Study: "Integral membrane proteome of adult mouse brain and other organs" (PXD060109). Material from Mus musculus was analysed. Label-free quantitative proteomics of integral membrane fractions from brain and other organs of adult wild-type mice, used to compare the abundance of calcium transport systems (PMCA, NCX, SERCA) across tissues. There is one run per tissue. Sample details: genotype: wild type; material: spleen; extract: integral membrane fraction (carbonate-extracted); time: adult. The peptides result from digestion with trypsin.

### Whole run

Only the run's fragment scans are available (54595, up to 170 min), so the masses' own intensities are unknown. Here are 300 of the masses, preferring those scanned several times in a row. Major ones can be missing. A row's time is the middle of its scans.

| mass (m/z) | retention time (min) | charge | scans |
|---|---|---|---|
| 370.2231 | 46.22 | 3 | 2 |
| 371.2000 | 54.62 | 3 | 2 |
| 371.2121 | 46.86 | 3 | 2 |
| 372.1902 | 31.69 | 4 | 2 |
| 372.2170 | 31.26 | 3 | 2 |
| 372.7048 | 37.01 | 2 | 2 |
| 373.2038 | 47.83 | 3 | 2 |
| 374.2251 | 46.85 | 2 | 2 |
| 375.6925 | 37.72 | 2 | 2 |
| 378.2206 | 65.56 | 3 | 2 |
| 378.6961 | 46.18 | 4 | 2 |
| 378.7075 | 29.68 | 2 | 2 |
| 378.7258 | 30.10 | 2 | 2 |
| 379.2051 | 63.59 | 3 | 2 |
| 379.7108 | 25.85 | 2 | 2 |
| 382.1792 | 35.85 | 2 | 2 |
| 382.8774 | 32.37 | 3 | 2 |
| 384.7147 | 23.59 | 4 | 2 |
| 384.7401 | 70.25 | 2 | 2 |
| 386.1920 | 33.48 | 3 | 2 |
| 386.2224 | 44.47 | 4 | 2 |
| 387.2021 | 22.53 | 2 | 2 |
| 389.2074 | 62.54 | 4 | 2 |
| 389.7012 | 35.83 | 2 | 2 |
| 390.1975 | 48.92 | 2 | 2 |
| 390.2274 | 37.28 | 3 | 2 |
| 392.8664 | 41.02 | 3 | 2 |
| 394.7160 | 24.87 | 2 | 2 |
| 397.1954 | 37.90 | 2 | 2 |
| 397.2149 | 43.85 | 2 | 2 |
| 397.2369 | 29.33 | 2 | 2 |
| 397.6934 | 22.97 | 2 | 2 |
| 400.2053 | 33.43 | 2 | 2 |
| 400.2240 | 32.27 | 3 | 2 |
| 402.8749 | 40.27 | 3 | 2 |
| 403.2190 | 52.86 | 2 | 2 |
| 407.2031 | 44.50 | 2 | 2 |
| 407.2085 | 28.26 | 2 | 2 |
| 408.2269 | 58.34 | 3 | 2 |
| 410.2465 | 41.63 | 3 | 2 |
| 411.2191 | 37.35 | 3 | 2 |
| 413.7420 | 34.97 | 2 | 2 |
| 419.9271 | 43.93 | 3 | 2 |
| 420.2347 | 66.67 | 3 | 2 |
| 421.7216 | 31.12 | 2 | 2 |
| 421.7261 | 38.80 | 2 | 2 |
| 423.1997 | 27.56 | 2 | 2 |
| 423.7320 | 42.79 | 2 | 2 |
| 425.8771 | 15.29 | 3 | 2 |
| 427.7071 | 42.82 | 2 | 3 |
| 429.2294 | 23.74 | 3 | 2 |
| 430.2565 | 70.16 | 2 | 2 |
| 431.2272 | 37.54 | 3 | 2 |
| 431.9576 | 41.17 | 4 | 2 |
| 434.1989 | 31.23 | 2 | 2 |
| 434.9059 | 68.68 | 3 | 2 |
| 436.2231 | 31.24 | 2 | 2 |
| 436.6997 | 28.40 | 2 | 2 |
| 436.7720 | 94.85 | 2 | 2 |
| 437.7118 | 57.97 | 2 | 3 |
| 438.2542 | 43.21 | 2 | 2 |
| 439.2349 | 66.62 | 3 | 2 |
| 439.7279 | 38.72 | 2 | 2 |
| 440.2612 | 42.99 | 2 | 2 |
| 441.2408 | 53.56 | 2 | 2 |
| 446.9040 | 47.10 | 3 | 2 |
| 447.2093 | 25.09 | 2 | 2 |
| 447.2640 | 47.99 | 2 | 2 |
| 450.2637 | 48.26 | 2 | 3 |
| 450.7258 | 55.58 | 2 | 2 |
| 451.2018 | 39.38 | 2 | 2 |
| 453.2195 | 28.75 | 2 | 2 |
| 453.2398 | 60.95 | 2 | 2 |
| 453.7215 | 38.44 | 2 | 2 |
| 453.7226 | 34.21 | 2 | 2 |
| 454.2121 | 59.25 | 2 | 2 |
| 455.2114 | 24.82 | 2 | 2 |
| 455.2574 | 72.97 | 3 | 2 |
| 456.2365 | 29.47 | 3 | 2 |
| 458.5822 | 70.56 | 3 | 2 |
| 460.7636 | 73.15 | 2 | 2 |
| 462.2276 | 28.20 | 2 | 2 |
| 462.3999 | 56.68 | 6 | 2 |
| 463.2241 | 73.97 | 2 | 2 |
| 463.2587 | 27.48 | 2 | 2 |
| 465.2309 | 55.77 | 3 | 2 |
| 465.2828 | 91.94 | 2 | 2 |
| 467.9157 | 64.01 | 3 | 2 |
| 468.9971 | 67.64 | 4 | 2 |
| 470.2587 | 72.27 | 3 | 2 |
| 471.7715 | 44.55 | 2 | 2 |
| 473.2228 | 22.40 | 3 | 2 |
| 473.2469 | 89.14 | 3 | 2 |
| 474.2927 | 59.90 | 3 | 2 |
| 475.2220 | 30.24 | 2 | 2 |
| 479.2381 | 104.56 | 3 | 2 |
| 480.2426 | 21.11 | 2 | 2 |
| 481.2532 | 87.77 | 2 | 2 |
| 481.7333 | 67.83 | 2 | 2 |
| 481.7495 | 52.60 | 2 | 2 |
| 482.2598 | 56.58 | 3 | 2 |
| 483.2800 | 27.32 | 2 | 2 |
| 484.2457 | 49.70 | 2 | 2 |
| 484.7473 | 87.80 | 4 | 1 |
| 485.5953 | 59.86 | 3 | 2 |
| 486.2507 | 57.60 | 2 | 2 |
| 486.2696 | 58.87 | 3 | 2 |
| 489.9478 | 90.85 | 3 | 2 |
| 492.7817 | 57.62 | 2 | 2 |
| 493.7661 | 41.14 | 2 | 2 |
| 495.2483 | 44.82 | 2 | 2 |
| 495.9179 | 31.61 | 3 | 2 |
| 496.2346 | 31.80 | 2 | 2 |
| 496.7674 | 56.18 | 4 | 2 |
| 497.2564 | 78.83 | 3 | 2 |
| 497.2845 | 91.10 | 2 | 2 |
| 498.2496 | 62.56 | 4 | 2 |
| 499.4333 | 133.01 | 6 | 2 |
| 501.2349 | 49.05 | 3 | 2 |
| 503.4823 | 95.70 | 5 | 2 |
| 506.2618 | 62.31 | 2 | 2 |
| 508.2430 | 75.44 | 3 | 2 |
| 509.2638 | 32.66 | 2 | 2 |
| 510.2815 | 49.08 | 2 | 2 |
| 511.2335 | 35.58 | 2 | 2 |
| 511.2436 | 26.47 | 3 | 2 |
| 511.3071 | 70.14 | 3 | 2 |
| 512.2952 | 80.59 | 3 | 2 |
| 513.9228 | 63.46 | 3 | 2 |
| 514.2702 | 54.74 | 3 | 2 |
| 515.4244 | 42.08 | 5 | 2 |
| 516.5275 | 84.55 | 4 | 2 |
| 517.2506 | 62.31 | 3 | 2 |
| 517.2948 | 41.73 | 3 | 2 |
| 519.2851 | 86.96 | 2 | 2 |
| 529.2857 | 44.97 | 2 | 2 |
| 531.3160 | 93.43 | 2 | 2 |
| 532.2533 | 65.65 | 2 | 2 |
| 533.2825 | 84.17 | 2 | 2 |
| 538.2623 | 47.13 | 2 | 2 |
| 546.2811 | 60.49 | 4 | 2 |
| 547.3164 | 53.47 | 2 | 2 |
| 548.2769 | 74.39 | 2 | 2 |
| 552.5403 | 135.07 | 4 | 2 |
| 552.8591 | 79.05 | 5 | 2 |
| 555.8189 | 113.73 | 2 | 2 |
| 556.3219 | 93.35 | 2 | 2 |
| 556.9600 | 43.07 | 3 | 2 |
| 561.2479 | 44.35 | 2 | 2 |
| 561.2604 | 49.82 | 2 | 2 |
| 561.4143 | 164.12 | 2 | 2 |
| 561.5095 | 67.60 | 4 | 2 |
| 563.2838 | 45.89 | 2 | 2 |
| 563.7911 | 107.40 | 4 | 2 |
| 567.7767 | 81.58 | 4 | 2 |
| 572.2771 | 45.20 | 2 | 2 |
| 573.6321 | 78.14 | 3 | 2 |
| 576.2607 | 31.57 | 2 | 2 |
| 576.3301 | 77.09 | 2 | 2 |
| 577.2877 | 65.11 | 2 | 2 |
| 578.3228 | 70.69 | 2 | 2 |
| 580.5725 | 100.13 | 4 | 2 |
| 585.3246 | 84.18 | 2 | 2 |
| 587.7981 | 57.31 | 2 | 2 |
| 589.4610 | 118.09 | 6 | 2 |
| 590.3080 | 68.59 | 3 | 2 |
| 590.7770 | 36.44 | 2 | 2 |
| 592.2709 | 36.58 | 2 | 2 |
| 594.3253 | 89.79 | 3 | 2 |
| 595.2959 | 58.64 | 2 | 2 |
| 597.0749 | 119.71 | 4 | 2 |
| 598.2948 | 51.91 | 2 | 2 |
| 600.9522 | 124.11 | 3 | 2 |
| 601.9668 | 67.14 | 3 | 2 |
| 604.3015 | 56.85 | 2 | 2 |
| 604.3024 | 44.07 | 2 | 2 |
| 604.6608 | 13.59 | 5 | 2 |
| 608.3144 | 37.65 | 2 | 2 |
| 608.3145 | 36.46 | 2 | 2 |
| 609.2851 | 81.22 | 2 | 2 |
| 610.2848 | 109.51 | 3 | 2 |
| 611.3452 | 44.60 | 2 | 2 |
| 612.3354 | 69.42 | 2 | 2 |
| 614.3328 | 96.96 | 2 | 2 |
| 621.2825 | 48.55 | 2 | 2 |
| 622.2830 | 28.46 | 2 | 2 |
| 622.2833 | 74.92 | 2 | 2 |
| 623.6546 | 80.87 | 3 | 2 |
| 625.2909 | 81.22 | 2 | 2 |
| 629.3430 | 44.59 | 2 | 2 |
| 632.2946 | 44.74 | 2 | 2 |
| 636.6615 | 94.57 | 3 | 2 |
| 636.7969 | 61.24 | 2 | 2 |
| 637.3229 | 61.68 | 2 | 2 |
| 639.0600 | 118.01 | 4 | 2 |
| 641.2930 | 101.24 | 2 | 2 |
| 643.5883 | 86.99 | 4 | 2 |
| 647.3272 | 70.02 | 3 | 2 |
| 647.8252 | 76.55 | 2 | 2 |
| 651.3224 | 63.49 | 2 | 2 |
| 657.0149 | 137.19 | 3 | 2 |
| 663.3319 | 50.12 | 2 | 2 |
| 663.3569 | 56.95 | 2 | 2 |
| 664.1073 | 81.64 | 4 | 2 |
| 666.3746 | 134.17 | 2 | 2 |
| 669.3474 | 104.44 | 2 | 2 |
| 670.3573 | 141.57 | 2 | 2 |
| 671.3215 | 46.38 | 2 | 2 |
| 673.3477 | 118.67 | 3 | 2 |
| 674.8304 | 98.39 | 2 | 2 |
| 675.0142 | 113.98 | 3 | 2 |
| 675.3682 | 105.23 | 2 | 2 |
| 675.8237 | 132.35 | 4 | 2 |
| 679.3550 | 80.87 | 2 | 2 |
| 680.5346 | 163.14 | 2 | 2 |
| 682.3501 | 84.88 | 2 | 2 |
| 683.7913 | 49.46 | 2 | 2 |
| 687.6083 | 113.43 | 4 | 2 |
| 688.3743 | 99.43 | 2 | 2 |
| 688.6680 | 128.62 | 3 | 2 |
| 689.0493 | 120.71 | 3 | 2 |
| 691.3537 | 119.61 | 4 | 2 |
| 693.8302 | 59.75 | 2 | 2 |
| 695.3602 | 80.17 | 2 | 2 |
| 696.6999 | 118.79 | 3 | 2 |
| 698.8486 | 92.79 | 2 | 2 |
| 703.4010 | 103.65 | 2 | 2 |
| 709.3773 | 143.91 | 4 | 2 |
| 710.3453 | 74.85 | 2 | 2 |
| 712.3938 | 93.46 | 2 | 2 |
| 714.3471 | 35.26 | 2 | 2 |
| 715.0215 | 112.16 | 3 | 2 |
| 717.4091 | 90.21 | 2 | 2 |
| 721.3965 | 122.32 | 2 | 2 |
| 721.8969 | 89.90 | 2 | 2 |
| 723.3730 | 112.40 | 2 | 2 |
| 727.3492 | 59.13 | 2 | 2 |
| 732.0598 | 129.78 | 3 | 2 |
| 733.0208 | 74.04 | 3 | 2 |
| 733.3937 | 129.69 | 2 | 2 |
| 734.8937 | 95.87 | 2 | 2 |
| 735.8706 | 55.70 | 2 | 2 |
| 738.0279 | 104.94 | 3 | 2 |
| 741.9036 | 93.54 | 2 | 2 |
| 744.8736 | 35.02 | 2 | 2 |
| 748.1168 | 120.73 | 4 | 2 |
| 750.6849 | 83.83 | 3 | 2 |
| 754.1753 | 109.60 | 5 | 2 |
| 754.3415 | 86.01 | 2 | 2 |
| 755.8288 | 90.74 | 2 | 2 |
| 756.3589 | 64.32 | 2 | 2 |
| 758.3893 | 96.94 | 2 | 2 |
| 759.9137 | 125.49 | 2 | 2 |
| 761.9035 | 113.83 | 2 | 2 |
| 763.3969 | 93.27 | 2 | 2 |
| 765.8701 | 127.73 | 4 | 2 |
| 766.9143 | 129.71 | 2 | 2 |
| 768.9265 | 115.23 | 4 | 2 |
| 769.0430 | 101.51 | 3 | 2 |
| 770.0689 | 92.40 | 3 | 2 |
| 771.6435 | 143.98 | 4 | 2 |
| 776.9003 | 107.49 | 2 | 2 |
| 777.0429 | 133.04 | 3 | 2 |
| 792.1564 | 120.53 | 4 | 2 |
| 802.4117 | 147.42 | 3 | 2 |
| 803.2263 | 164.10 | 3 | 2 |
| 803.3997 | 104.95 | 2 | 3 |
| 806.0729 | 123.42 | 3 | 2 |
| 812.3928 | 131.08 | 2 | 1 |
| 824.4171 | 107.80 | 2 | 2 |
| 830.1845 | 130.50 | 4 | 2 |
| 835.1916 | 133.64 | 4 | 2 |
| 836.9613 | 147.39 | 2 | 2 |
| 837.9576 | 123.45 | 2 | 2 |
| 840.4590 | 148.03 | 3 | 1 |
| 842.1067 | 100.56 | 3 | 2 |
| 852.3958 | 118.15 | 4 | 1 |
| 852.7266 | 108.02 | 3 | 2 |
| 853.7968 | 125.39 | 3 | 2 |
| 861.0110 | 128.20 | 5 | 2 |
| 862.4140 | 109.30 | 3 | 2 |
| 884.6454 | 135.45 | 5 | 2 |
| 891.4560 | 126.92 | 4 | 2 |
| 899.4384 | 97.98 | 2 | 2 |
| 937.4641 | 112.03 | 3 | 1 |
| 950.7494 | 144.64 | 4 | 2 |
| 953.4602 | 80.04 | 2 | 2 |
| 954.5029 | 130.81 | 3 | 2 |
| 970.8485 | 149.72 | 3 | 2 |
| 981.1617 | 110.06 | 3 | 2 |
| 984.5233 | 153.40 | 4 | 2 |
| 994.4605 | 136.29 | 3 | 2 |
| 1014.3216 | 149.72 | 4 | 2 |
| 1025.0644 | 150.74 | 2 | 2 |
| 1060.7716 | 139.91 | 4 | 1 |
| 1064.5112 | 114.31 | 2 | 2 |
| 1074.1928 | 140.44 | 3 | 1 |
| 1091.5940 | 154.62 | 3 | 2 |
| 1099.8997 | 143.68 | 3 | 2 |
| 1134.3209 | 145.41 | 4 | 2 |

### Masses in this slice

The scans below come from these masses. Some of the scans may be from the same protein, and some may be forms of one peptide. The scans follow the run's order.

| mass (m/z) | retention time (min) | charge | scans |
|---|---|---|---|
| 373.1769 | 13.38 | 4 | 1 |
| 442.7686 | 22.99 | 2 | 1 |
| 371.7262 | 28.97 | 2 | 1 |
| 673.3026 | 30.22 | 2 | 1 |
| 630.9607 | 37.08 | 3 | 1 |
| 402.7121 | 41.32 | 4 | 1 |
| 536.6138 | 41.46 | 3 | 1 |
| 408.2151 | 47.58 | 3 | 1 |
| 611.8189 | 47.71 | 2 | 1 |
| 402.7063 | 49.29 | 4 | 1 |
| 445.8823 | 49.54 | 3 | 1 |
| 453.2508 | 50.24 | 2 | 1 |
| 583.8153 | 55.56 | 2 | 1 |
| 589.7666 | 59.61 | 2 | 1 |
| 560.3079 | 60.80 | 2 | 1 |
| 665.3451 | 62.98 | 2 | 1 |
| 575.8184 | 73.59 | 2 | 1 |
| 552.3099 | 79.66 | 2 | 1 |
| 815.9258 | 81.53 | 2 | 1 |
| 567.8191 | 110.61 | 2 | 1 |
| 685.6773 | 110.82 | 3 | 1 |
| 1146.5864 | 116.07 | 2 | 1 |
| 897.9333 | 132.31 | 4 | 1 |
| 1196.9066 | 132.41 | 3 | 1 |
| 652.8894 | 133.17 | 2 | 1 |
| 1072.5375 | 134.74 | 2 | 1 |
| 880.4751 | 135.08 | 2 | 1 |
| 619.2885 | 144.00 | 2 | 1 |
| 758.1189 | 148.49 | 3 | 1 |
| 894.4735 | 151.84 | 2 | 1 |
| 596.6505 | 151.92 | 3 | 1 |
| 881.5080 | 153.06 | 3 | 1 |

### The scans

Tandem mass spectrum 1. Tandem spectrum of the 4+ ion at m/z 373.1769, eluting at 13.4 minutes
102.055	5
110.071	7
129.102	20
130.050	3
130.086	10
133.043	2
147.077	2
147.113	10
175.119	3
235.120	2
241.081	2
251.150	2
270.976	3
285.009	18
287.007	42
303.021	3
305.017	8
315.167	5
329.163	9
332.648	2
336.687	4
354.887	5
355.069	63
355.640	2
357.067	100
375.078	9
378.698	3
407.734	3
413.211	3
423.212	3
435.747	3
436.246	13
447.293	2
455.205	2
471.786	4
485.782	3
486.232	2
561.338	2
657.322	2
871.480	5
Top hit: IHM[Oxidation]GNC[Carbamidomethyl]AENTAKK (90%)
Marked peaks: 147.11 [y1], 447.29 [y4], 561.34 [y5], 251.15 [b2], 455.21 [b4], 129.10 [y1-H2O], 130.09 [y1-NH3], 336.69 [y6-H2O^2+], 102.06 [immonium E], 110.07 [immonium H], 133.04 [immonium C(cam)]

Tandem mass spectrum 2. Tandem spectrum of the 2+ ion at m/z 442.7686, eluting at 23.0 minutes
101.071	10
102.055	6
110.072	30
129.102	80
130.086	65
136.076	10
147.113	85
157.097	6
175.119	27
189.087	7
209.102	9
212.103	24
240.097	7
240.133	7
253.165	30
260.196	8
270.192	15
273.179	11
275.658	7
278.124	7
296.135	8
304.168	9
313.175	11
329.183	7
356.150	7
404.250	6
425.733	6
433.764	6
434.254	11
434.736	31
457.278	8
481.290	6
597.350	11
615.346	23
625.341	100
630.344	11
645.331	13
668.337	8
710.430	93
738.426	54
Top hit: LRPNSGIK (99%)
Marked peaks: 147.11 [y1], 260.20 [y2], 404.25 [y4], 615.35 [y6], 270.19 [b2], 481.29 [b4], 625.34 [b6], 313.18 [b6^2+], 738.43 [b7], 129.10 [y1-H2O], 130.09 [y1-NH3], 253.17 [b2-NH3], 275.66 [b5-H2O^2+], 304.17 [b6-H2O^2+], 597.35 [a6], 710.43 [a7], 433.76 [precursor-H2O^2+], 434.25 [precursor-NH3^2+], 212.10 [internal PN]

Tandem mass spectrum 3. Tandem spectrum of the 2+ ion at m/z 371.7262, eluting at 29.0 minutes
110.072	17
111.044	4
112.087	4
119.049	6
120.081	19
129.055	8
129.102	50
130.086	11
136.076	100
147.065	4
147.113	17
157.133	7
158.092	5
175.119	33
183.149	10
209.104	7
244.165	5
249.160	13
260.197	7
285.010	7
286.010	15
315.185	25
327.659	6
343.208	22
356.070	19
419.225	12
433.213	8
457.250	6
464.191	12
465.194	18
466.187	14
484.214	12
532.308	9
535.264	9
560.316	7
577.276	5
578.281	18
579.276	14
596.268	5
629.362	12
Top hit: IPISQGK (98%)
Marked peaks: 147.11 [y1], 419.23 [y4], 532.31 [y5], 629.36 [y6], 315.19 [y6^2+], 129.10 [y1-H2O], 130.09 [y1-NH3], 183.15 [a2]

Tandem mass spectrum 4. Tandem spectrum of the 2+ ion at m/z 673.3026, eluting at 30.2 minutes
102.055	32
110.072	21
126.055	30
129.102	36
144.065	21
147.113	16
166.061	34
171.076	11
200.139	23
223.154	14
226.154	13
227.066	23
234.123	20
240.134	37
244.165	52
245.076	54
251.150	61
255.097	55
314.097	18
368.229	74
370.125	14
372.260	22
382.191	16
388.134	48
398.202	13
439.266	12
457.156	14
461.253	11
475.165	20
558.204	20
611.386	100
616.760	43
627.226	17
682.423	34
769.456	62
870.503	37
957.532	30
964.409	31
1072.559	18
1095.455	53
Top hit: IHMGNC[Carbamidomethyl]AENTAK (90%)
Marked peaks: 147.11 [y1], 964.41 [y9], 1095.46 [y10], 616.76 [y11^2+], 251.15 [b2], 382.19 [b3], 129.10 [y1-H2O], 200.14 [y2-H2O], 223.15 [a2], 102.06 [immonium E], 110.07 [immonium H]

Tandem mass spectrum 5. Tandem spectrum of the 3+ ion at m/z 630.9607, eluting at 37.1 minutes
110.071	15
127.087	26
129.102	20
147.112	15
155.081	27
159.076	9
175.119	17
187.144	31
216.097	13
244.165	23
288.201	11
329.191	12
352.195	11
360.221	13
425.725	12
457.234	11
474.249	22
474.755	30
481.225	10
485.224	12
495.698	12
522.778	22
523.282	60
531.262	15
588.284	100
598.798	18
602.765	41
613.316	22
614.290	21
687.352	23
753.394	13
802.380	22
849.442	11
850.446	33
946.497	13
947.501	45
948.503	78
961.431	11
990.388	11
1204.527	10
Top hit: TLHVHEEDQDVGGNQGR (99%)
Marked peaks: 175.12 [y1], 474.25 [y4], 531.26 [y5], 588.28 [y6], 687.35 [y7], 802.38 [y8], 352.20 [b3], 961.43 [b8], 481.23 [b8^2+], 1204.53 [b10], 602.77 [b10^2+], 187.14 [a2], 110.07 [immonium H]

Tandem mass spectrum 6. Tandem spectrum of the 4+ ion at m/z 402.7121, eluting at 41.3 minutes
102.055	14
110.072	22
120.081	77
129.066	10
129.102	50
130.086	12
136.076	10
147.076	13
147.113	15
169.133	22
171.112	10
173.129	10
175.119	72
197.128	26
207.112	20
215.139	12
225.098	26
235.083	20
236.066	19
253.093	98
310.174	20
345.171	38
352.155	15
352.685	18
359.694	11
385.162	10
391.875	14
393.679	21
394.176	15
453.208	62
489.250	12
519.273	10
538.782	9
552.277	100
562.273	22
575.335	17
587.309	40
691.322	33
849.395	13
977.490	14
Top hit: ISSFPVKDDSKQEK (90%)
Marked peaks: 147.11 [y1], 310.17 [y5^2+], 849.40 [y7], 977.49 [y8], 489.25 [y8^2+], 538.78 [y9^2+], 587.31 [y10^2+], 391.88 [y10^3+], 352.69 [y12^4+], 129.10 [y1-H2O], 130.09 [y1-NH3], 173.13 [a2], 102.06 [immonium E], 120.08 [immonium F]

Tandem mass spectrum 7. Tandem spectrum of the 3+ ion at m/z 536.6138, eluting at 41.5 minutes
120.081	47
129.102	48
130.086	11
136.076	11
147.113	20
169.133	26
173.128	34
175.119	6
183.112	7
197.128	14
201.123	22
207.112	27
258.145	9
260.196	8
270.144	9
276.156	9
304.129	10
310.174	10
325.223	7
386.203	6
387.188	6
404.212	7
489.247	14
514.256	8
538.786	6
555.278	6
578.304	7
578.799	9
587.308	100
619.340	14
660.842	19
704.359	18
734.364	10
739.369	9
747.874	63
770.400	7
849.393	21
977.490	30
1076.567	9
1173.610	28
Same neutral mass as scan 6, at another charge and at about the same time. Shared peaks include scan 6's y1, y5^2+, y7, y8, y8^2+, y9^2+ and y10^2+.
Top hit: ISSFPVKDDSKQEK (99%)
Marked peaks: 147.11 [y1], 276.16 [y2], 404.21 [y3], 619.34 [y5], 310.17 [y5^2+], 734.36 [y6], 849.39 [y7], 977.49 [y8], 489.25 [y8^2+], 538.79 [y9^2+], 1173.61 [y10], 587.31 [y10^2+], 660.84 [y11^2+], 704.36 [y12^2+], 747.87 [y13^2+], 201.12 [b2], 129.10 [y1-H2O], 130.09 [y1-NH3], 258.15 [y2-H2O], 386.20 [y3-H2O], 387.19 [y3-NH3], 578.30 [y10-H2O^2+], 578.80 [y10-NH3^2+], 183.11 [b2-H2O], 270.14 [b3-H2O], 173.13 [a2], 169.13 [internal PV-CO], 197.13 [internal PV], 325.22 [internal PVK], 555.28 [internal PVKDD], 120.08 [immonium F]

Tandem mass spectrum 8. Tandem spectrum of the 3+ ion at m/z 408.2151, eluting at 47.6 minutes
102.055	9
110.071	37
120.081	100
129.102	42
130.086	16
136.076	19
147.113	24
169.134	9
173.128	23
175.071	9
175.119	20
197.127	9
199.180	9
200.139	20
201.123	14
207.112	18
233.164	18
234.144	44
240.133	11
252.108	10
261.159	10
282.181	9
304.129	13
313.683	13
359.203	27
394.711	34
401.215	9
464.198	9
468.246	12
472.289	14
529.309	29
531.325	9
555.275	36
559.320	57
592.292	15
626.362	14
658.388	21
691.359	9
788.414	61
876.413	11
Relative to scan 6, the neutral mass is about 385.20 Da lighter. Shared peaks include scan 6's y1. Shifted by that mass, divided by the ion's charge: scan 6's y7 to 464.20 (y4 here), y8 to 592.29 (y5 here), y10^2+ to 394.71 (y7^2+ here).
Top hit: ISSFPVKDDSK (99%)
Marked peaks: 147.11 [y1], 234.14 [y2], 464.20 [y4], 592.29 [y5], 691.36 [y6], 788.41 [y7], 394.71 [y7^2+], 468.25 [y8^2+], 555.28 [y10^2+], 201.12 [b2], 129.10 [y1-H2O], 130.09 [y1-NH3], 173.13 [a2], 169.13 [internal PV-CO], 175.07 [internal SS], 197.13 [internal PV], 120.08 [immonium F]
Likely interfering peptide: GTVSLPSR (2+, m/z 408.73): 175.12 [y1], 359.20 [y3], 472.29 [y4], 559.32 [y5], 658.39 [y6]

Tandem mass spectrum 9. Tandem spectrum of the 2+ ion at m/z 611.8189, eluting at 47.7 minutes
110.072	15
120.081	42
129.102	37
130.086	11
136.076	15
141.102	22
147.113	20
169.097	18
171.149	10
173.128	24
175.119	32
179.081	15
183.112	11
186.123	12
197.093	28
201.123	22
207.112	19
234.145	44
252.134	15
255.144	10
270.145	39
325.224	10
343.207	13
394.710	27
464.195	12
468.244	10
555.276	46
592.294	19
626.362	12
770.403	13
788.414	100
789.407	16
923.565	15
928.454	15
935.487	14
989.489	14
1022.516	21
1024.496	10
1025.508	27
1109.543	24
The same neutral mass as scan 8, in a different charge state and at about the same time. Shared peaks include that scan's y1, y2, y4, y5, y7, y7^2+, y8^2+ and y10^2+.
Top hit: ISSFPVKDDSK (99%)
Marked peaks: 147.11 [y1], 234.15 [y2], 464.20 [y4], 592.29 [y5], 788.41 [y7], 394.71 [y7^2+], 935.49 [y8], 468.24 [y8^2+], 1022.52 [y9], 1109.54 [y10], 555.28 [y10^2+], 201.12 [b2], 989.49 [b9], 129.10 [y1-H2O], 130.09 [y1-NH3], 770.40 [y7-H2O], 183.11 [b2-H2O], 270.15 [b3-H2O], 173.13 [a2], 325.22 [internal PVK], 120.08 [immonium F]

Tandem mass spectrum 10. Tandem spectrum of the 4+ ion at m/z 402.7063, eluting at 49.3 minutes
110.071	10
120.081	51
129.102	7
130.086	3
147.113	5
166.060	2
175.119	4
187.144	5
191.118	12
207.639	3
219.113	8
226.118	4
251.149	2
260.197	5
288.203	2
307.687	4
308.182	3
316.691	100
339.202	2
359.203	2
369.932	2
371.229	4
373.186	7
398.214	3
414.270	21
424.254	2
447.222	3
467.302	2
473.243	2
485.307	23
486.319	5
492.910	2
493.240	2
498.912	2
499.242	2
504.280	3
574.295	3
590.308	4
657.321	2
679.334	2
Top hit: IHFDRDLHTNSPR (99%)
Marked peaks: 175.12 [y1], 359.20 [y3], 473.24 [y4], 574.30 [y5], 679.33 [y11^2+], 498.91 [y12^3+], 251.15 [b2], 398.21 [b3], 110.07 [immonium H], 120.08 [immonium F], 499.24 [y12^3+ isotope]

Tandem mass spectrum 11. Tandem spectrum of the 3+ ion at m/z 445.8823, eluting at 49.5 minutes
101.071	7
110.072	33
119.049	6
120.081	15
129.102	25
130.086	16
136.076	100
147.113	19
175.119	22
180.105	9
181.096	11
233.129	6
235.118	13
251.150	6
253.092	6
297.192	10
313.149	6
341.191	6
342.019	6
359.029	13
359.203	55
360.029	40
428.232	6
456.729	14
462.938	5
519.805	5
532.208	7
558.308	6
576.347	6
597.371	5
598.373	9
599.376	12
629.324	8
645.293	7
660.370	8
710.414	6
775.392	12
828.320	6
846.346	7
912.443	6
Top hit: YPYHDSTIPSR (99%)
Marked peaks: 175.12 [y1], 359.20 [y3], 180.11 [y3^2+], 660.37 [y6], 775.39 [y7], 912.44 [y8], 456.73 [y8^2+], 341.19 [y3-H2O], 846.35 [b7-H2O], 233.13 [a2], 253.09 [internal HD], 110.07 [immonium H], 136.08 [immonium Y]

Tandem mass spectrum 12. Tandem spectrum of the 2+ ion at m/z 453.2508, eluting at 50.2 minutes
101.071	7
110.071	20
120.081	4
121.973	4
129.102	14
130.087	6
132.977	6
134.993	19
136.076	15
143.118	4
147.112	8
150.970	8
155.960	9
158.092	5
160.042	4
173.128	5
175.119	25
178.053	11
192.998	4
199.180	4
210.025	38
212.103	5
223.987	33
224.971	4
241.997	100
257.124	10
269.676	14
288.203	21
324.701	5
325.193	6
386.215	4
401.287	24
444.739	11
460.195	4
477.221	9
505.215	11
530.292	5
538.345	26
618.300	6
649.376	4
Top hit: [Gln->pyro-Glu]-QGAQHLLR (99%)
Marked peaks: 175.12 [y1], 288.20 [y2], 401.29 [y3], 538.35 [y4], 269.68 [y4^2+], 505.22 [b5], 618.30 [b6], 158.09 [y1-NH3], 649.38 [y5-NH3], 325.19 [y5-NH3^2+], 212.10 [a3], 477.22 [a5], 444.74 [precursor-NH3^2+], 257.12 [internal GAQ], 101.07 [immonium Q], 110.07 [immonium H]

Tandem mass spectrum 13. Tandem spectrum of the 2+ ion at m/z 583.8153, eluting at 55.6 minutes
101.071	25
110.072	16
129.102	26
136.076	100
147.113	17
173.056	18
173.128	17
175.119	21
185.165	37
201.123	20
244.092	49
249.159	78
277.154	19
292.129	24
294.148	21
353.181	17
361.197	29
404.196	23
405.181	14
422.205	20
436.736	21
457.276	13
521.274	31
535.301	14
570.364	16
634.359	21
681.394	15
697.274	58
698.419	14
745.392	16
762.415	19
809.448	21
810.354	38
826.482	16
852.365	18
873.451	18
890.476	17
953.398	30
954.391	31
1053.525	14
Top hit: IYQQLVQM[Oxidation]K (99%)
Marked peaks: 147.11 [y1], 294.15 [y2], 422.21 [y3], 521.27 [y4], 634.36 [y5], 762.42 [y6], 890.48 [y7], 277.15 [b2], 129.10 [y1-H2O], 404.20 [y3-H2O], 405.18 [y3-NH3], 457.28 [y4-CH4SO], 570.36 [y5-CH4SO], 698.42 [y6-CH4SO], 745.39 [y6-NH3], 826.48 [y7-CH4SO], 873.45 [y7-NH3], 249.16 [a2], 101.07 [immonium Q], 136.08 [immonium Y]

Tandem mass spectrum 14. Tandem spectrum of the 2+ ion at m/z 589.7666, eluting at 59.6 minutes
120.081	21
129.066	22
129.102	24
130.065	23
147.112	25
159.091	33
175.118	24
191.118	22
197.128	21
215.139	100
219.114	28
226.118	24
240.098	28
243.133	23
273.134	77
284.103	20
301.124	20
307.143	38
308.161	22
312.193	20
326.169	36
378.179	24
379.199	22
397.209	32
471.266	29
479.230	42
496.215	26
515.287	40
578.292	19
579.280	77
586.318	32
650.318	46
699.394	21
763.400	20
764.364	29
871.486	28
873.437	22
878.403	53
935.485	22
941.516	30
Top hit: NWNDAVTAC[Carbamidomethyl]K (99%)
Marked peaks: 147.11 [y1], 307.14 [y2], 378.18 [y3], 479.23 [y4], 578.29 [y5], 764.36 [y7], 878.40 [y8], 301.12 [b2], 129.10 [y1-H2O], 284.10 [b2-NH3], 273.13 [a2], 159.09 [immonium W]
Likely interfering peptide: EITALAPSTM[Oxidation]K (2+, m/z 589.31): 243.13 [b2], 579.28 [y5], 650.32 [y6], 763.40 [y7], 935.49 [y9]

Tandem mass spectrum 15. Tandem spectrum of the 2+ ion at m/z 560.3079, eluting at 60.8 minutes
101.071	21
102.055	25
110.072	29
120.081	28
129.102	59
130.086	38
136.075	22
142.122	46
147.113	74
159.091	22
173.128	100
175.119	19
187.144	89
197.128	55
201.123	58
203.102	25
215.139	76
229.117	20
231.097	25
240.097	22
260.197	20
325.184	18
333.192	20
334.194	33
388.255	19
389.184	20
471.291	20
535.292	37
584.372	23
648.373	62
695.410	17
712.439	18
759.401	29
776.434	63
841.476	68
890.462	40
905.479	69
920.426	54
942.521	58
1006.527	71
Top hit: ITEQLM[Oxidation]QLK (99%)
Marked peaks: 147.11 [y1], 260.20 [y2], 388.26 [y3], 535.29 [y4], 648.37 [y5], 776.43 [y6], 905.48 [y7], 1006.53 [y8], 215.14 [b2], 129.10 [y1-H2O], 130.09 [y1-NH3], 471.29 [y4-CH4SO], 712.44 [y6-CH4SO], 759.40 [y6-NH3], 841.48 [y7-CH4SO], 942.52 [y8-CH4SO], 197.13 [b2-H2O], 187.14 [a2], 203.10 [internal TE-CO], 231.10 [internal TE], 389.18 [internal QLM[Oxidation]], 101.07 [immonium Q], 102.06 [immonium E]

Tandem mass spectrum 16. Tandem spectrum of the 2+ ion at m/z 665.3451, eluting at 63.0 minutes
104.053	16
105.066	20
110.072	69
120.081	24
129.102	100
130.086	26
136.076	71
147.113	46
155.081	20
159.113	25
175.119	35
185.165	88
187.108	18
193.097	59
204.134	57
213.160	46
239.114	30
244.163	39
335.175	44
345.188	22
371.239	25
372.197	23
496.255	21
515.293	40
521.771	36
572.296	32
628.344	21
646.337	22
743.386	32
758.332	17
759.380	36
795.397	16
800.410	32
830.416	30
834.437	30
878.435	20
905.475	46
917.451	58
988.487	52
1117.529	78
Top hit: LVEASAMQEPVR (99%)
Marked peaks: 175.12 [y1], 371.24 [y3], 628.34 [y5], 759.38 [y6], 917.45 [y8], 988.49 [y9], 1117.53 [y10], 213.16 [b2], 185.17 [a2], 104.05 [immonium M]

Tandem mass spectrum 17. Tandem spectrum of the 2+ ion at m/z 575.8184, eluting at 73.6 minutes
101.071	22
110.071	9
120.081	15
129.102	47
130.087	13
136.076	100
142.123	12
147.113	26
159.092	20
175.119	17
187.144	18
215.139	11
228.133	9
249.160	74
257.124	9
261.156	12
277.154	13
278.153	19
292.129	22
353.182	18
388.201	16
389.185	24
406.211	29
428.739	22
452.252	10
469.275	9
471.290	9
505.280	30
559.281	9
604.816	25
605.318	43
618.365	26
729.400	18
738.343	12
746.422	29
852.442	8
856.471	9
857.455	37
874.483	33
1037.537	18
Relative to scan 13, the neutral mass is about 15.99 Da lighter. The peaks in common include scan 13's b2 and y1. Shifted by that mass: that scan's y2 to 278.15, y3 to 406.21, y4 to 505.28, y5 to 618.37, y6 to 746.42.
Top hit: IYQQLVQMK (99%)
Marked peaks: 147.11 [y1], 278.15 [y2], 406.21 [y3], 505.28 [y4], 618.37 [y5], 746.42 [y6], 874.48 [y7], 1037.54 [y8], 277.15 [b2], 129.10 [y1-H2O], 130.09 [y1-NH3], 388.20 [y3-H2O], 389.19 [y3-NH3], 729.40 [y6-NH3], 857.46 [y7-NH3], 249.16 [a2], 228.13 [internal VQ], 257.12 [internal QQ], 292.13 [internal YQ], 469.28 [internal QQLV], 101.07 [immonium Q], 136.08 [immonium Y]

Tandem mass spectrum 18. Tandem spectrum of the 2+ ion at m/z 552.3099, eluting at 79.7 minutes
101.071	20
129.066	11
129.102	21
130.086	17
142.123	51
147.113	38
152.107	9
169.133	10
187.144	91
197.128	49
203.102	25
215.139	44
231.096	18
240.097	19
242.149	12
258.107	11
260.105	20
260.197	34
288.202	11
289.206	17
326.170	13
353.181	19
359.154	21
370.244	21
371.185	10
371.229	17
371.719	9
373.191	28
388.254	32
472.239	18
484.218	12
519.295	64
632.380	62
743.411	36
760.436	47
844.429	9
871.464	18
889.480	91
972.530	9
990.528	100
Against scan 15, this peptide measures about 16.00 Da lighter. Shared peaks include scan 15's b2, y1, y2 and y3. Moved by the same mass: scan 15's y4 to 519.30, y5 to 632.38, y6 to 760.44, y7 to 889.48, y8 to 990.53.
Top hit: ITEQLMQLK (99%)
Marked peaks: 147.11 [y1], 260.20 [y2], 388.25 [y3], 519.30 [y4], 632.38 [y5], 760.44 [y6], 889.48 [y7], 990.53 [y8], 215.14 [b2], 472.24 [b4], 844.43 [b7], 129.10 [y1-H2O], 130.09 [y1-NH3], 370.24 [y3-H2O], 371.23 [y3-NH3], 743.41 [y6-NH3], 871.46 [y7-H2O], 197.13 [b2-H2O], 326.17 [b3-H2O], 187.14 [a2], 203.10 [internal TE-CO], 231.10 [internal TE], 240.10 [internal EQ-H2O], 242.15 [internal QL], 258.11 [internal EQ], 260.11 [internal MQ], 359.15 [internal TEQ], 373.19 [internal QLM], 101.07 [immonium Q]

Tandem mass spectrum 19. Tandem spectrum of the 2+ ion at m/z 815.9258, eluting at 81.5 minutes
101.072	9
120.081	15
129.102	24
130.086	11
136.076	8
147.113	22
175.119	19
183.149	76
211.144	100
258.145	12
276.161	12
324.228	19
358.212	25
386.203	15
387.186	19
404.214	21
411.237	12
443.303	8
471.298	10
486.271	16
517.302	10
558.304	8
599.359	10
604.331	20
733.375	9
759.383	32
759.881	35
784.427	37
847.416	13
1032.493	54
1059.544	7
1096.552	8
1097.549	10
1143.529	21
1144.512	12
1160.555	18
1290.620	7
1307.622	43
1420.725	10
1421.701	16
Top hit: IPIFQGQNESIQEK (99%)
Marked peaks: 147.11 [y1], 404.21 [y3], 517.30 [y4], 604.33 [y5], 733.38 [y6], 847.42 [y7], 1032.49 [y9], 1160.56 [y10], 1307.62 [y11], 759.38 [y13^2+], 211.14 [b2], 324.23 [b3], 471.30 [b4], 599.36 [b5], 129.10 [y1-H2O], 130.09 [y1-NH3], 258.15 [y2-H2O], 386.20 [y3-H2O], 387.19 [y3-NH3], 1143.53 [y10-NH3], 1096.55 [b10-H2O], 183.15 [a2], 443.30 [a4], 358.21 [internal PIF], 486.27 [internal PIFQ], 101.07 [immonium Q], 120.08 [immonium F], 759.88 [y13^2+ isotope], 1097.55 [b10-H2O isotope]

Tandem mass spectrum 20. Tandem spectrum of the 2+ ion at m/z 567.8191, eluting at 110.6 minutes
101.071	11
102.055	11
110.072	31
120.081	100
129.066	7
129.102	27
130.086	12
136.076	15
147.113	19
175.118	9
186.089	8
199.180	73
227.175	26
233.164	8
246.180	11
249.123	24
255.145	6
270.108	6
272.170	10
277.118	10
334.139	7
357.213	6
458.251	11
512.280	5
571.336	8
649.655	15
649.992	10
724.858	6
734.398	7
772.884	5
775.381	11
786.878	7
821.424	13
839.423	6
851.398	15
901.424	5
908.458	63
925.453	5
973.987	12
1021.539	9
Top hit: LLSSYLWPR (99%)
Marked peaks: 175.12 [y1], 272.17 [y2], 458.25 [y3], 571.34 [y4], 734.40 [y5], 821.42 [y6], 908.46 [y7], 1021.54 [y8], 227.18 [b2], 255.15 [y2-NH3], 199.18 [a2], 136.08 [immonium Y]

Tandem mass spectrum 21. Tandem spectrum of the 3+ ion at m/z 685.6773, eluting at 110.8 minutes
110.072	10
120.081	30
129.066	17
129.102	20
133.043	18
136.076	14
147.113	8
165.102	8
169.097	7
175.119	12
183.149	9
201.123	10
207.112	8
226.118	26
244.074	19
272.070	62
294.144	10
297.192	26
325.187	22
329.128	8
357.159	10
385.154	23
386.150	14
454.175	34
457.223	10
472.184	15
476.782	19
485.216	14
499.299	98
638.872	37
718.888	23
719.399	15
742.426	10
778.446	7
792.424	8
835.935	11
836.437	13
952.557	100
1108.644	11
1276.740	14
Top hit: [Gln->pyro-Glu]-QC[Carbamidomethyl]LSFC[Carbamidomethyl]PAGVPIKDPNIR (99%)
Marked peaks: 175.12 [y1], 499.30 [y4], 742.43 [y6], 952.56 [y8], 476.78 [y8^2+], 1108.64 [y10], 1276.74 [y12], 638.87 [y12^2+], 718.89 [y13^2+], 792.42 [y14^2+], 835.94 [y15^2+], 272.07 [b2], 385.15 [b3], 472.18 [b4], 454.18 [b4-H2O], 244.07 [a2], 357.16 [a3], 129.07 [internal AG], 169.10 [internal PA], 201.12 [internal LS], 226.12 [internal PAG], 325.19 [internal PNI], 329.13 [internal C[Carbamidomethyl]PA], 386.15 [internal C[Carbamidomethyl]PAG], 120.08 [immonium F], 133.04 [immonium C(cam)], 836.44 [y15^2+ isotope]

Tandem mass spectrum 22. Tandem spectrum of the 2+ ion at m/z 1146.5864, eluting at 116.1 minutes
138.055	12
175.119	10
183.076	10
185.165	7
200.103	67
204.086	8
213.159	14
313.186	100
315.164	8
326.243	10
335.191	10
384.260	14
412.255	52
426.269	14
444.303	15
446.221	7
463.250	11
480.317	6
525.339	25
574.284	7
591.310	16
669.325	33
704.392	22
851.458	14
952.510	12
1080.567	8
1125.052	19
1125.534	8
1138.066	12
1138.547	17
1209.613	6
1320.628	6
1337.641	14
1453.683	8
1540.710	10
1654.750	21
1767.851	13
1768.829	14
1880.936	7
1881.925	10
Top hit: AQLVIINSDEEQTFLQQTSK (99%)
Marked peaks: 335.19 [y3], 463.25 [y4], 591.31 [y5], 704.39 [y6], 851.46 [y7], 952.51 [y8], 1080.57 [y9], 1209.61 [y10], 1453.68 [y12], 1540.71 [y13], 1654.75 [y14], 1767.85 [y15], 1880.94 [y16], 200.10 [b2], 313.19 [b3], 412.26 [b4], 525.34 [b5], 446.22 [y4-NH3], 574.28 [y5-NH3], 183.08 [b2-NH3], 384.26 [a4], 1138.07 [precursor-NH3^2+], 185.17 [internal LV-CO], 213.16 [internal LV], 315.16 [internal INS], 326.24 [internal LVI], 1881.93 [y16 isotope]

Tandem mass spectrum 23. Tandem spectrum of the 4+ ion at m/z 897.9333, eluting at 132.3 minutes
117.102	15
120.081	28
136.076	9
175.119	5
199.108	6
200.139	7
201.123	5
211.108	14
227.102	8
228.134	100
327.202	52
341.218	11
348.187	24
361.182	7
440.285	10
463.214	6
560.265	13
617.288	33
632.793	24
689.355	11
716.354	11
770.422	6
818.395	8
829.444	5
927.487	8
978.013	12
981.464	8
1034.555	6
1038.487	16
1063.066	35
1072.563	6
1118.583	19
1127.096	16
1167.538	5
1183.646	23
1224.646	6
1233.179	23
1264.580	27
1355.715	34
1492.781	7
Top hit: VTAGDSEVEAAAQAAGIHDAILSFPEGYETQVGER (90%)
Marked peaks: 175.12 [y1], 361.18 [y3], 689.36 [y6], 818.40 [y7], 981.46 [y8], 1038.49 [y9], 1167.54 [y10], 1264.58 [y11], 632.79 [y11^2+], 201.12 [b2], 120.08 [immonium F], 136.08 [immonium Y]

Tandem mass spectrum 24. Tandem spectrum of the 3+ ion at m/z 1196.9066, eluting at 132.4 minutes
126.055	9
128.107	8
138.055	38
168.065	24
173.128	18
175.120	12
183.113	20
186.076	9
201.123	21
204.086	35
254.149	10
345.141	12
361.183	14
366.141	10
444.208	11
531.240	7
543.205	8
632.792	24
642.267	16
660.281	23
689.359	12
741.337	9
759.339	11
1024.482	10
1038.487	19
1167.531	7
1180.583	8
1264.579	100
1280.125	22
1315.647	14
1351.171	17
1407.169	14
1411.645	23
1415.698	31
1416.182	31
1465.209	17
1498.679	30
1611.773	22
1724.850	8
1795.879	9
The same neutral mass as scan 23, in a different charge state and at about the same time. Shared peaks include that scan's b2, y1, y3, y6, y9, y10, y11 and y11^2+.
Top hit: VTAGDSEVEAAAQAAGIHDAILSFPEGYETQVGER (99%)
Marked peaks: 175.12 [y1], 361.18 [y3], 689.36 [y6], 1038.49 [y9], 1167.53 [y10], 1264.58 [y11], 632.79 [y11^2+], 1411.65 [y12], 1498.68 [y13], 1611.77 [y14], 1724.85 [y15], 1795.88 [y16], 1024.48 [y18^2+], 1180.58 [y22^2+], 1280.13 [y24^2+], 1315.65 [y25^2+], 1351.17 [y26^2+], 1415.70 [y27^2+], 1465.21 [y28^2+], 201.12 [b2], 444.21 [b5], 531.24 [b6], 660.28 [b7], 1407.17 [y27-NH3^2+], 183.11 [b2-H2O], 254.15 [b3-H2O], 642.27 [b7-H2O], 741.34 [b8-H2O], 173.13 [a2], 345.14 [internal TAGD]

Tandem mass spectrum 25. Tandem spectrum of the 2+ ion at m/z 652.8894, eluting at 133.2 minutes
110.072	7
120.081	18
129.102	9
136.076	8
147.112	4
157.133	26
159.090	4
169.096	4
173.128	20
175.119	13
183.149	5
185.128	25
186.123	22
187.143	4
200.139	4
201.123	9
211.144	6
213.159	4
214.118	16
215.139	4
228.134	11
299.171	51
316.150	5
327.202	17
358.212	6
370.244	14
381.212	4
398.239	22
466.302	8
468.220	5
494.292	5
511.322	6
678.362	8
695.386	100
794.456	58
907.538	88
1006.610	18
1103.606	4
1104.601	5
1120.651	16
Top hit: ALNVLVPIFYR (99%)
Marked peaks: 175.12 [y1], 695.39 [y5], 794.46 [y6], 907.54 [y7], 1006.61 [y8], 1120.65 [y9], 185.13 [b2], 299.17 [b3], 398.24 [b4], 511.32 [b5], 468.22 [y3-NH3], 678.36 [y5-NH3], 381.21 [b4-NH3], 494.29 [b5-NH3], 157.13 [a2], 370.24 [a4], 183.15 [internal PI-CO], 186.12 [internal NV-CO], 200.14 [internal LN-CO], 211.14 [internal PI], 213.16 [internal VL], 214.12 [internal NV], 228.13 [internal LN], 327.20 [internal LNV], 358.21 [internal PIF], 120.08 [immonium F], 136.08 [immonium Y]

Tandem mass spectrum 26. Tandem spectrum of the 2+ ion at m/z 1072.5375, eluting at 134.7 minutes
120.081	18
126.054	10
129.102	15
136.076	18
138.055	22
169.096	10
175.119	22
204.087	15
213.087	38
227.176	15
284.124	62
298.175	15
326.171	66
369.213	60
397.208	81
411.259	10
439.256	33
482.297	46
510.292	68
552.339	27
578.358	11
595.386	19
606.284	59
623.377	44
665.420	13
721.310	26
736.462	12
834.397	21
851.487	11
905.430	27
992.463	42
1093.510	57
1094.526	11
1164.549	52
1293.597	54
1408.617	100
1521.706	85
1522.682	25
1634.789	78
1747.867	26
Top hit: APDIILLDEATSALDTSNER (99%)
Marked peaks: 175.12 [y1], 606.28 [y5], 721.31 [y6], 834.40 [y7], 905.43 [y8], 992.46 [y9], 1093.51 [y10], 1164.55 [y11], 1293.60 [y12], 1408.62 [y13], 1521.71 [y14], 1634.79 [y15], 1747.87 [y16], 169.10 [b2], 284.12 [b3], 397.21 [b4], 510.29 [b5], 623.38 [b6], 736.46 [b7], 851.49 [b8], 369.21 [a4], 482.30 [a5], 213.09 [internal PD], 227.18 [internal II], 326.17 [internal PDI], 439.26 [internal PDII], 552.34 [internal PDIIL], 665.42 [internal PDIILL]

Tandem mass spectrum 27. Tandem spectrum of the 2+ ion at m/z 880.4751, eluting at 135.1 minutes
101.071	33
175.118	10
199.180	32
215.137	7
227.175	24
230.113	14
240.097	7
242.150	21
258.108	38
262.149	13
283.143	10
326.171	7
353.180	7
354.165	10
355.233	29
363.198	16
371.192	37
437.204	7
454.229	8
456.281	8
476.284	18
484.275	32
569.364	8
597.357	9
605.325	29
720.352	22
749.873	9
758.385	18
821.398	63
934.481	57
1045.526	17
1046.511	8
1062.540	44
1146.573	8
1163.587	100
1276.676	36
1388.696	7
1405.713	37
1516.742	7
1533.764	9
Top hit: ILQELTQLTDELTSR (99%)
Marked peaks: 175.12 [y1], 262.15 [y2], 363.20 [y3], 476.28 [y4], 605.33 [y5], 720.35 [y6], 821.40 [y7], 934.48 [y8], 1062.54 [y9], 1163.59 [y10], 1276.68 [y11], 1405.71 [y12], 1533.76 [y13], 227.18 [b2], 355.23 [b3], 484.28 [b4], 597.36 [b5], 1146.57 [y10-NH3], 1388.70 [y12-NH3], 1516.74 [y13-NH3], 758.39 [y13-H2O^2+], 199.18 [a2], 456.28 [a4], 569.36 [a5], 215.14 [internal LT], 230.11 [internal TQ], 240.10 [internal QE-H2O], 242.15 [internal LQ], 258.11 [internal QE], 353.18 [internal LQE-H2O], 371.19 [internal LQE], 101.07 [immonium Q]

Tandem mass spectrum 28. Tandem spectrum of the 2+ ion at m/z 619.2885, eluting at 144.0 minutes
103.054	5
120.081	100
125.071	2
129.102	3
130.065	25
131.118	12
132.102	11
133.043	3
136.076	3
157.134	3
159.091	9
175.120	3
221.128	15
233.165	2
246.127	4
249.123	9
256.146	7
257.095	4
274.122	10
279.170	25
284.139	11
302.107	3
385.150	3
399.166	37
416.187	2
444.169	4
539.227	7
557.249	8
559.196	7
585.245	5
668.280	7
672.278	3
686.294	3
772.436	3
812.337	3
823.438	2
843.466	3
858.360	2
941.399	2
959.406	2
Top hit: LC[Carbamidomethyl]PWDWTFL (99%)
Marked peaks: 132.10 [y1], 279.17 [y2], 274.12 [b2], 557.25 [b4], 672.28 [b5], 858.36 [b6], 959.41 [b7], 941.40 [b7-H2O], 246.13 [a2], 221.13 [internal TF-CO], 249.12 [internal TF], 256.15 [internal PW-CO], 284.14 [internal PW], 399.17 [internal PWD], 444.17 [internal C[Carbamidomethyl]PW], 559.20 [internal C[Carbamidomethyl]PWD], 585.25 [internal PWDW], 686.29 [internal PWDWT], 120.08 [immonium F], 133.04 [immonium C(cam)], 159.09 [immonium W]

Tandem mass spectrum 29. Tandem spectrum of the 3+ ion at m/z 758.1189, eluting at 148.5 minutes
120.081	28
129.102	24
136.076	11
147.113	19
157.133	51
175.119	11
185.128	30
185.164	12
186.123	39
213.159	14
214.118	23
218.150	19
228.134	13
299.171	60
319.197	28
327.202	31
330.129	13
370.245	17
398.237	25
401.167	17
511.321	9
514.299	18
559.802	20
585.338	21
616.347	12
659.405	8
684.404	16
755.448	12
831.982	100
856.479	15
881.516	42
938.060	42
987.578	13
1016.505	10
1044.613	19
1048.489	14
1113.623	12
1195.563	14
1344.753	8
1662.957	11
Against scan 25, this peptide measures about 967.57 Da heavier. Recurring here: scan 25's b2, b3, b4 and b5. Moved by the same mass: that scan's y5 to 1662.96 (y14 here).
Top hit: ALNVLVPIFYRDIVNLLTAK (90%)
Marked peaks: 147.11 [y1], 218.15 [y2], 319.20 [y3], 659.41 [y6], 1662.96 [y14], 831.98 [y14^2+], 881.52 [y15^2+], 938.06 [y16^2+], 1044.61 [y18^2+], 185.13 [b2], 299.17 [b3], 398.24 [b4], 511.32 [b5], 129.10 [y1-H2O], 1113.62 [b10-NH3], 157.13 [a2], 370.25 [a4], 185.16 [internal VL-CO], 186.12 [internal NV-CO], 213.16 [internal VL], 214.12 [internal NV], 228.13 [internal LN], 327.20 [internal LNV], 120.08 [immonium F], 136.08 [immonium Y]

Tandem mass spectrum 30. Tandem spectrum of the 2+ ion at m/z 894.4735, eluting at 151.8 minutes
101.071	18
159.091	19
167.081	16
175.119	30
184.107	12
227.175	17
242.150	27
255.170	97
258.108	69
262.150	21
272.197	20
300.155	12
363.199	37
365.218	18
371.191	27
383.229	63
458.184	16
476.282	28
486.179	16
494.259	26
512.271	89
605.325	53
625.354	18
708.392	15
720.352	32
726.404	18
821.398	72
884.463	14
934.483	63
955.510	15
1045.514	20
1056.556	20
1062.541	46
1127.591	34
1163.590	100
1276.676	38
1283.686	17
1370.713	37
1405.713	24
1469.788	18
Against scan 27, the neutral mass is about 28.00 Da heavier. The peaks in common include scan 27's y5, y6, y7, y8, y9, y10, y11 and y12. Moved by the same mass: that scan's b2 to 255.17, b3 to 383.23, b4 to 512.27, b5 to 625.35.
Top hit: [Formyl]-ILQELTQLTDELTSR (80%)
Marked peaks: 175.12 [y1], 262.15 [y2], 363.20 [y3], 476.28 [y4], 605.33 [y5], 720.35 [y6], 821.40 [y7], 934.48 [y8], 1062.54 [y9], 1163.59 [y10], 1276.68 [y11], 1405.71 [y12], 255.17 [b2], 383.23 [b3], 512.27 [b4], 625.35 [b5], 726.40 [b6], 1045.51 [y9-NH3], 365.22 [b3-H2O], 494.26 [b4-H2O], 708.39 [b6-H2O], 227.18 [a2], 242.15 [internal LQ], 258.11 [internal QE], 371.19 [internal LQE], 101.07 [immonium Q]

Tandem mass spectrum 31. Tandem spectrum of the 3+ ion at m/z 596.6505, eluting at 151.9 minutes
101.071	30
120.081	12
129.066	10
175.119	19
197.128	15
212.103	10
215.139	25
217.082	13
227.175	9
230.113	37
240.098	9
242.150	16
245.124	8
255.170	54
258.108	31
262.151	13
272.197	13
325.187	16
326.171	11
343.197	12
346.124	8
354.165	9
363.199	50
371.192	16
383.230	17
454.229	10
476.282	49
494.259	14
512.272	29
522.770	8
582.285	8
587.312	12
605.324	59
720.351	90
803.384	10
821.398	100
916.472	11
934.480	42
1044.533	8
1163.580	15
Against scan 27, the neutral mass is about 27.99 Da heavier. Shared peaks include scan 27's y2, y3, y4, y5, y6, y7, y8 and y10. Moved by the same mass: that scan's b2 to 255.17, b3 to 383.23, b4 to 512.27.
Top hit: [Formyl]-ILQELTQLTDELTSR (80%)
Marked peaks: 175.12 [y1], 262.15 [y2], 363.20 [y3], 476.28 [y4], 605.32 [y5], 720.35 [y6], 821.40 [y7], 934.48 [y8], 1163.58 [y10], 255.17 [b2], 383.23 [b3], 512.27 [b4], 245.12 [y2-NH3], 587.31 [y5-H2O], 803.38 [y7-H2O], 916.47 [y8-H2O], 1044.53 [y9-H2O], 522.77 [y9-H2O^2+], 494.26 [b4-H2O], 227.18 [a2], 197.13 [internal LT-H2O], 212.10 [internal TQ-H2O], 215.14 [internal LT], 217.08 [internal TD], 230.11 [internal TQ], 240.10 [internal QE-H2O], 242.15 [internal LQ], 258.11 [internal QE], 325.19 [internal LTQ-H2O], 343.20 [internal LTQ], 346.12 [internal TDE], 371.19 [internal LQE], 101.07 [immonium Q]

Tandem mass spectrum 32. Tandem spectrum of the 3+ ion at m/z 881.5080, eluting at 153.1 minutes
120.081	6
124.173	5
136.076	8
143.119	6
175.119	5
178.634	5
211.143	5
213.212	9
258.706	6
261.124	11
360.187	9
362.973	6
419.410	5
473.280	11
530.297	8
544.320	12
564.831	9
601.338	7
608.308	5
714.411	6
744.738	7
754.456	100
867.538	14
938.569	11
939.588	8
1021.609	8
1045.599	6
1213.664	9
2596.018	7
Top hit: VAPYVLQLFLATLQM[Oxidation]ALPLAGLAGR (90%)
Marked peaks: 175.12 [y1], 473.28 [y5], 544.32 [y6], 754.46 [y8], 867.54 [y9], 938.57 [y10], 1213.66 [y12], 714.41 [y14^2+], 530.30 [b5], 1021.61 [y11-CH4SO], 143.12 [a2], 211.14 [internal LP], 261.12 [internal PY], 601.34 [internal PYVLQ], 120.08 [immonium F], 136.08 [immonium Y]

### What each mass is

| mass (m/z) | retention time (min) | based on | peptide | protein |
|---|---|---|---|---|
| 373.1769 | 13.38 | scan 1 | IHM[Oxidation]GNC[Carbamidomethyl]AENTAKK | Acat1 |
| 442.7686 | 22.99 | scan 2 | LRPNSGIK | Cd209b |
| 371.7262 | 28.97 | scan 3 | IPISQGK | Cd209b |
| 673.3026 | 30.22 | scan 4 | IHMGNC[Carbamidomethyl]AENTAK | Acat1 |
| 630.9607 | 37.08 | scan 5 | TLHVHEEDQDVGGNQGR | Abcb6 |
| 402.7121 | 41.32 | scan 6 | ISSFPVKDDSKQEK | Cd209b |
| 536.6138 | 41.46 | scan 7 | ISSFPVKDDSKQEK | Cd209b |
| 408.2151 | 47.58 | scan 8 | ISSFPVKDDSK | Cd209b |
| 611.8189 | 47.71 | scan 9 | ISSFPVKDDSK | Cd209b |
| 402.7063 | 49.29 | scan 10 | IHFDRDLHTNSPR | Pisd |
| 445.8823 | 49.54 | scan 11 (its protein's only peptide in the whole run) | YPYHDSTIPSR | Plpp1 (rests on one peptide) |
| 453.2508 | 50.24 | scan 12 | [Gln->pyro-Glu]-QGAQHLLR | Slc12a9 |
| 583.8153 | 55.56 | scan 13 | IYQQLVQM[Oxidation]K | Cd209b |
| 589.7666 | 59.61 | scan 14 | NWNDAVTAC[Carbamidomethyl]K | Cd209b |
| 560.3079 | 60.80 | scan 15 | ITEQLM[Oxidation]QLK | Cd209b |
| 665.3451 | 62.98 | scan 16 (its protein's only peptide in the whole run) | LVEASAMQEPVR | Pex12 (rests on one peptide) |
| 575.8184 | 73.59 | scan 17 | IYQQLVQMK | Cd209b |
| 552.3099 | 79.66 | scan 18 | ITEQLMQLK | Cd209b |
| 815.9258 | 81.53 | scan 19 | IPIFQGQNESIQEK | Cd209b |
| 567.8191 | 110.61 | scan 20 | LLSSYLWPR | Abcb6 |
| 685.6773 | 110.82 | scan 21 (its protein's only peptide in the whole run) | [Gln->pyro-Glu]-QC[Carbamidomethyl]LSFC[Carbamidomethyl]PAGVPIKDPNIR | Ly6c2 (rests on one peptide) |
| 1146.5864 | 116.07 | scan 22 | AQLVIINSDEEQTFLQQTSK | Cd209b |
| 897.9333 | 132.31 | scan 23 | VTAGDSEVEAAAQAAGIHDAILSFPEGYETQVGER | Abcb6 |
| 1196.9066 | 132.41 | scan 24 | VTAGDSEVEAAAQAAGIHDAILSFPEGYETQVGER | Abcb6 |
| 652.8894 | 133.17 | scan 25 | ALNVLVPIFYR | Abcb6 |
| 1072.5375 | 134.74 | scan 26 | APDIILLDEATSALDTSNER | Abcb6 |
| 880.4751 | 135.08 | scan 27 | ILQELTQLTDELTSR | Cd209b |
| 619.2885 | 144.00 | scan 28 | LC[Carbamidomethyl]PWDWTFL | Cd209b |
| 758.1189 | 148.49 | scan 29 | ALNVLVPIFYRDIVNLLTAK | Abcb6 |
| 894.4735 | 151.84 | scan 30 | [Formyl]-ILQELTQLTDELTSR (uncertain) | Cd209b, if the peptide is right |
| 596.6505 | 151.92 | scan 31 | [Formyl]-ILQELTQLTDELTSR (uncertain) | Cd209b, if the peptide is right |
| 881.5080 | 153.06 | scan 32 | VAPYVLQLFLATLQM[Oxidation]ALPLAGLAGR | Abcb6 |

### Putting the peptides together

- Scans 1 and 4: 2 peptides of Acetyl-CoA acetyltransferase, mitochondrial (Acat1, Q8QZT1). These scans cover residues 188-200 of its 424 residues.
- Scans 2, 3, 6, 7, 8, 9, 13, 14, 15, 17, 18, 19, 22, 27 and 28: 11 peptides of CD209 antigen-like protein B (Cd209b, Q8CJ91). These scans cover residues 34-41, 90-111, 119-127, 134-147, 163-185, 194-202, 215-224 and 228-247 of its 325 residues. Scans 30 and 31 may belong here too.
- Scans 5, 20, 23, 24, 25, 26, 29 and 32: 7 peptides of ATP-binding cassette sub-family B member 6 (Abcb6, Q9DC29). These scans cover residues 70-94, 215-231, 248-256, 277-296, 689-723 and 744-763 of its 842 residues.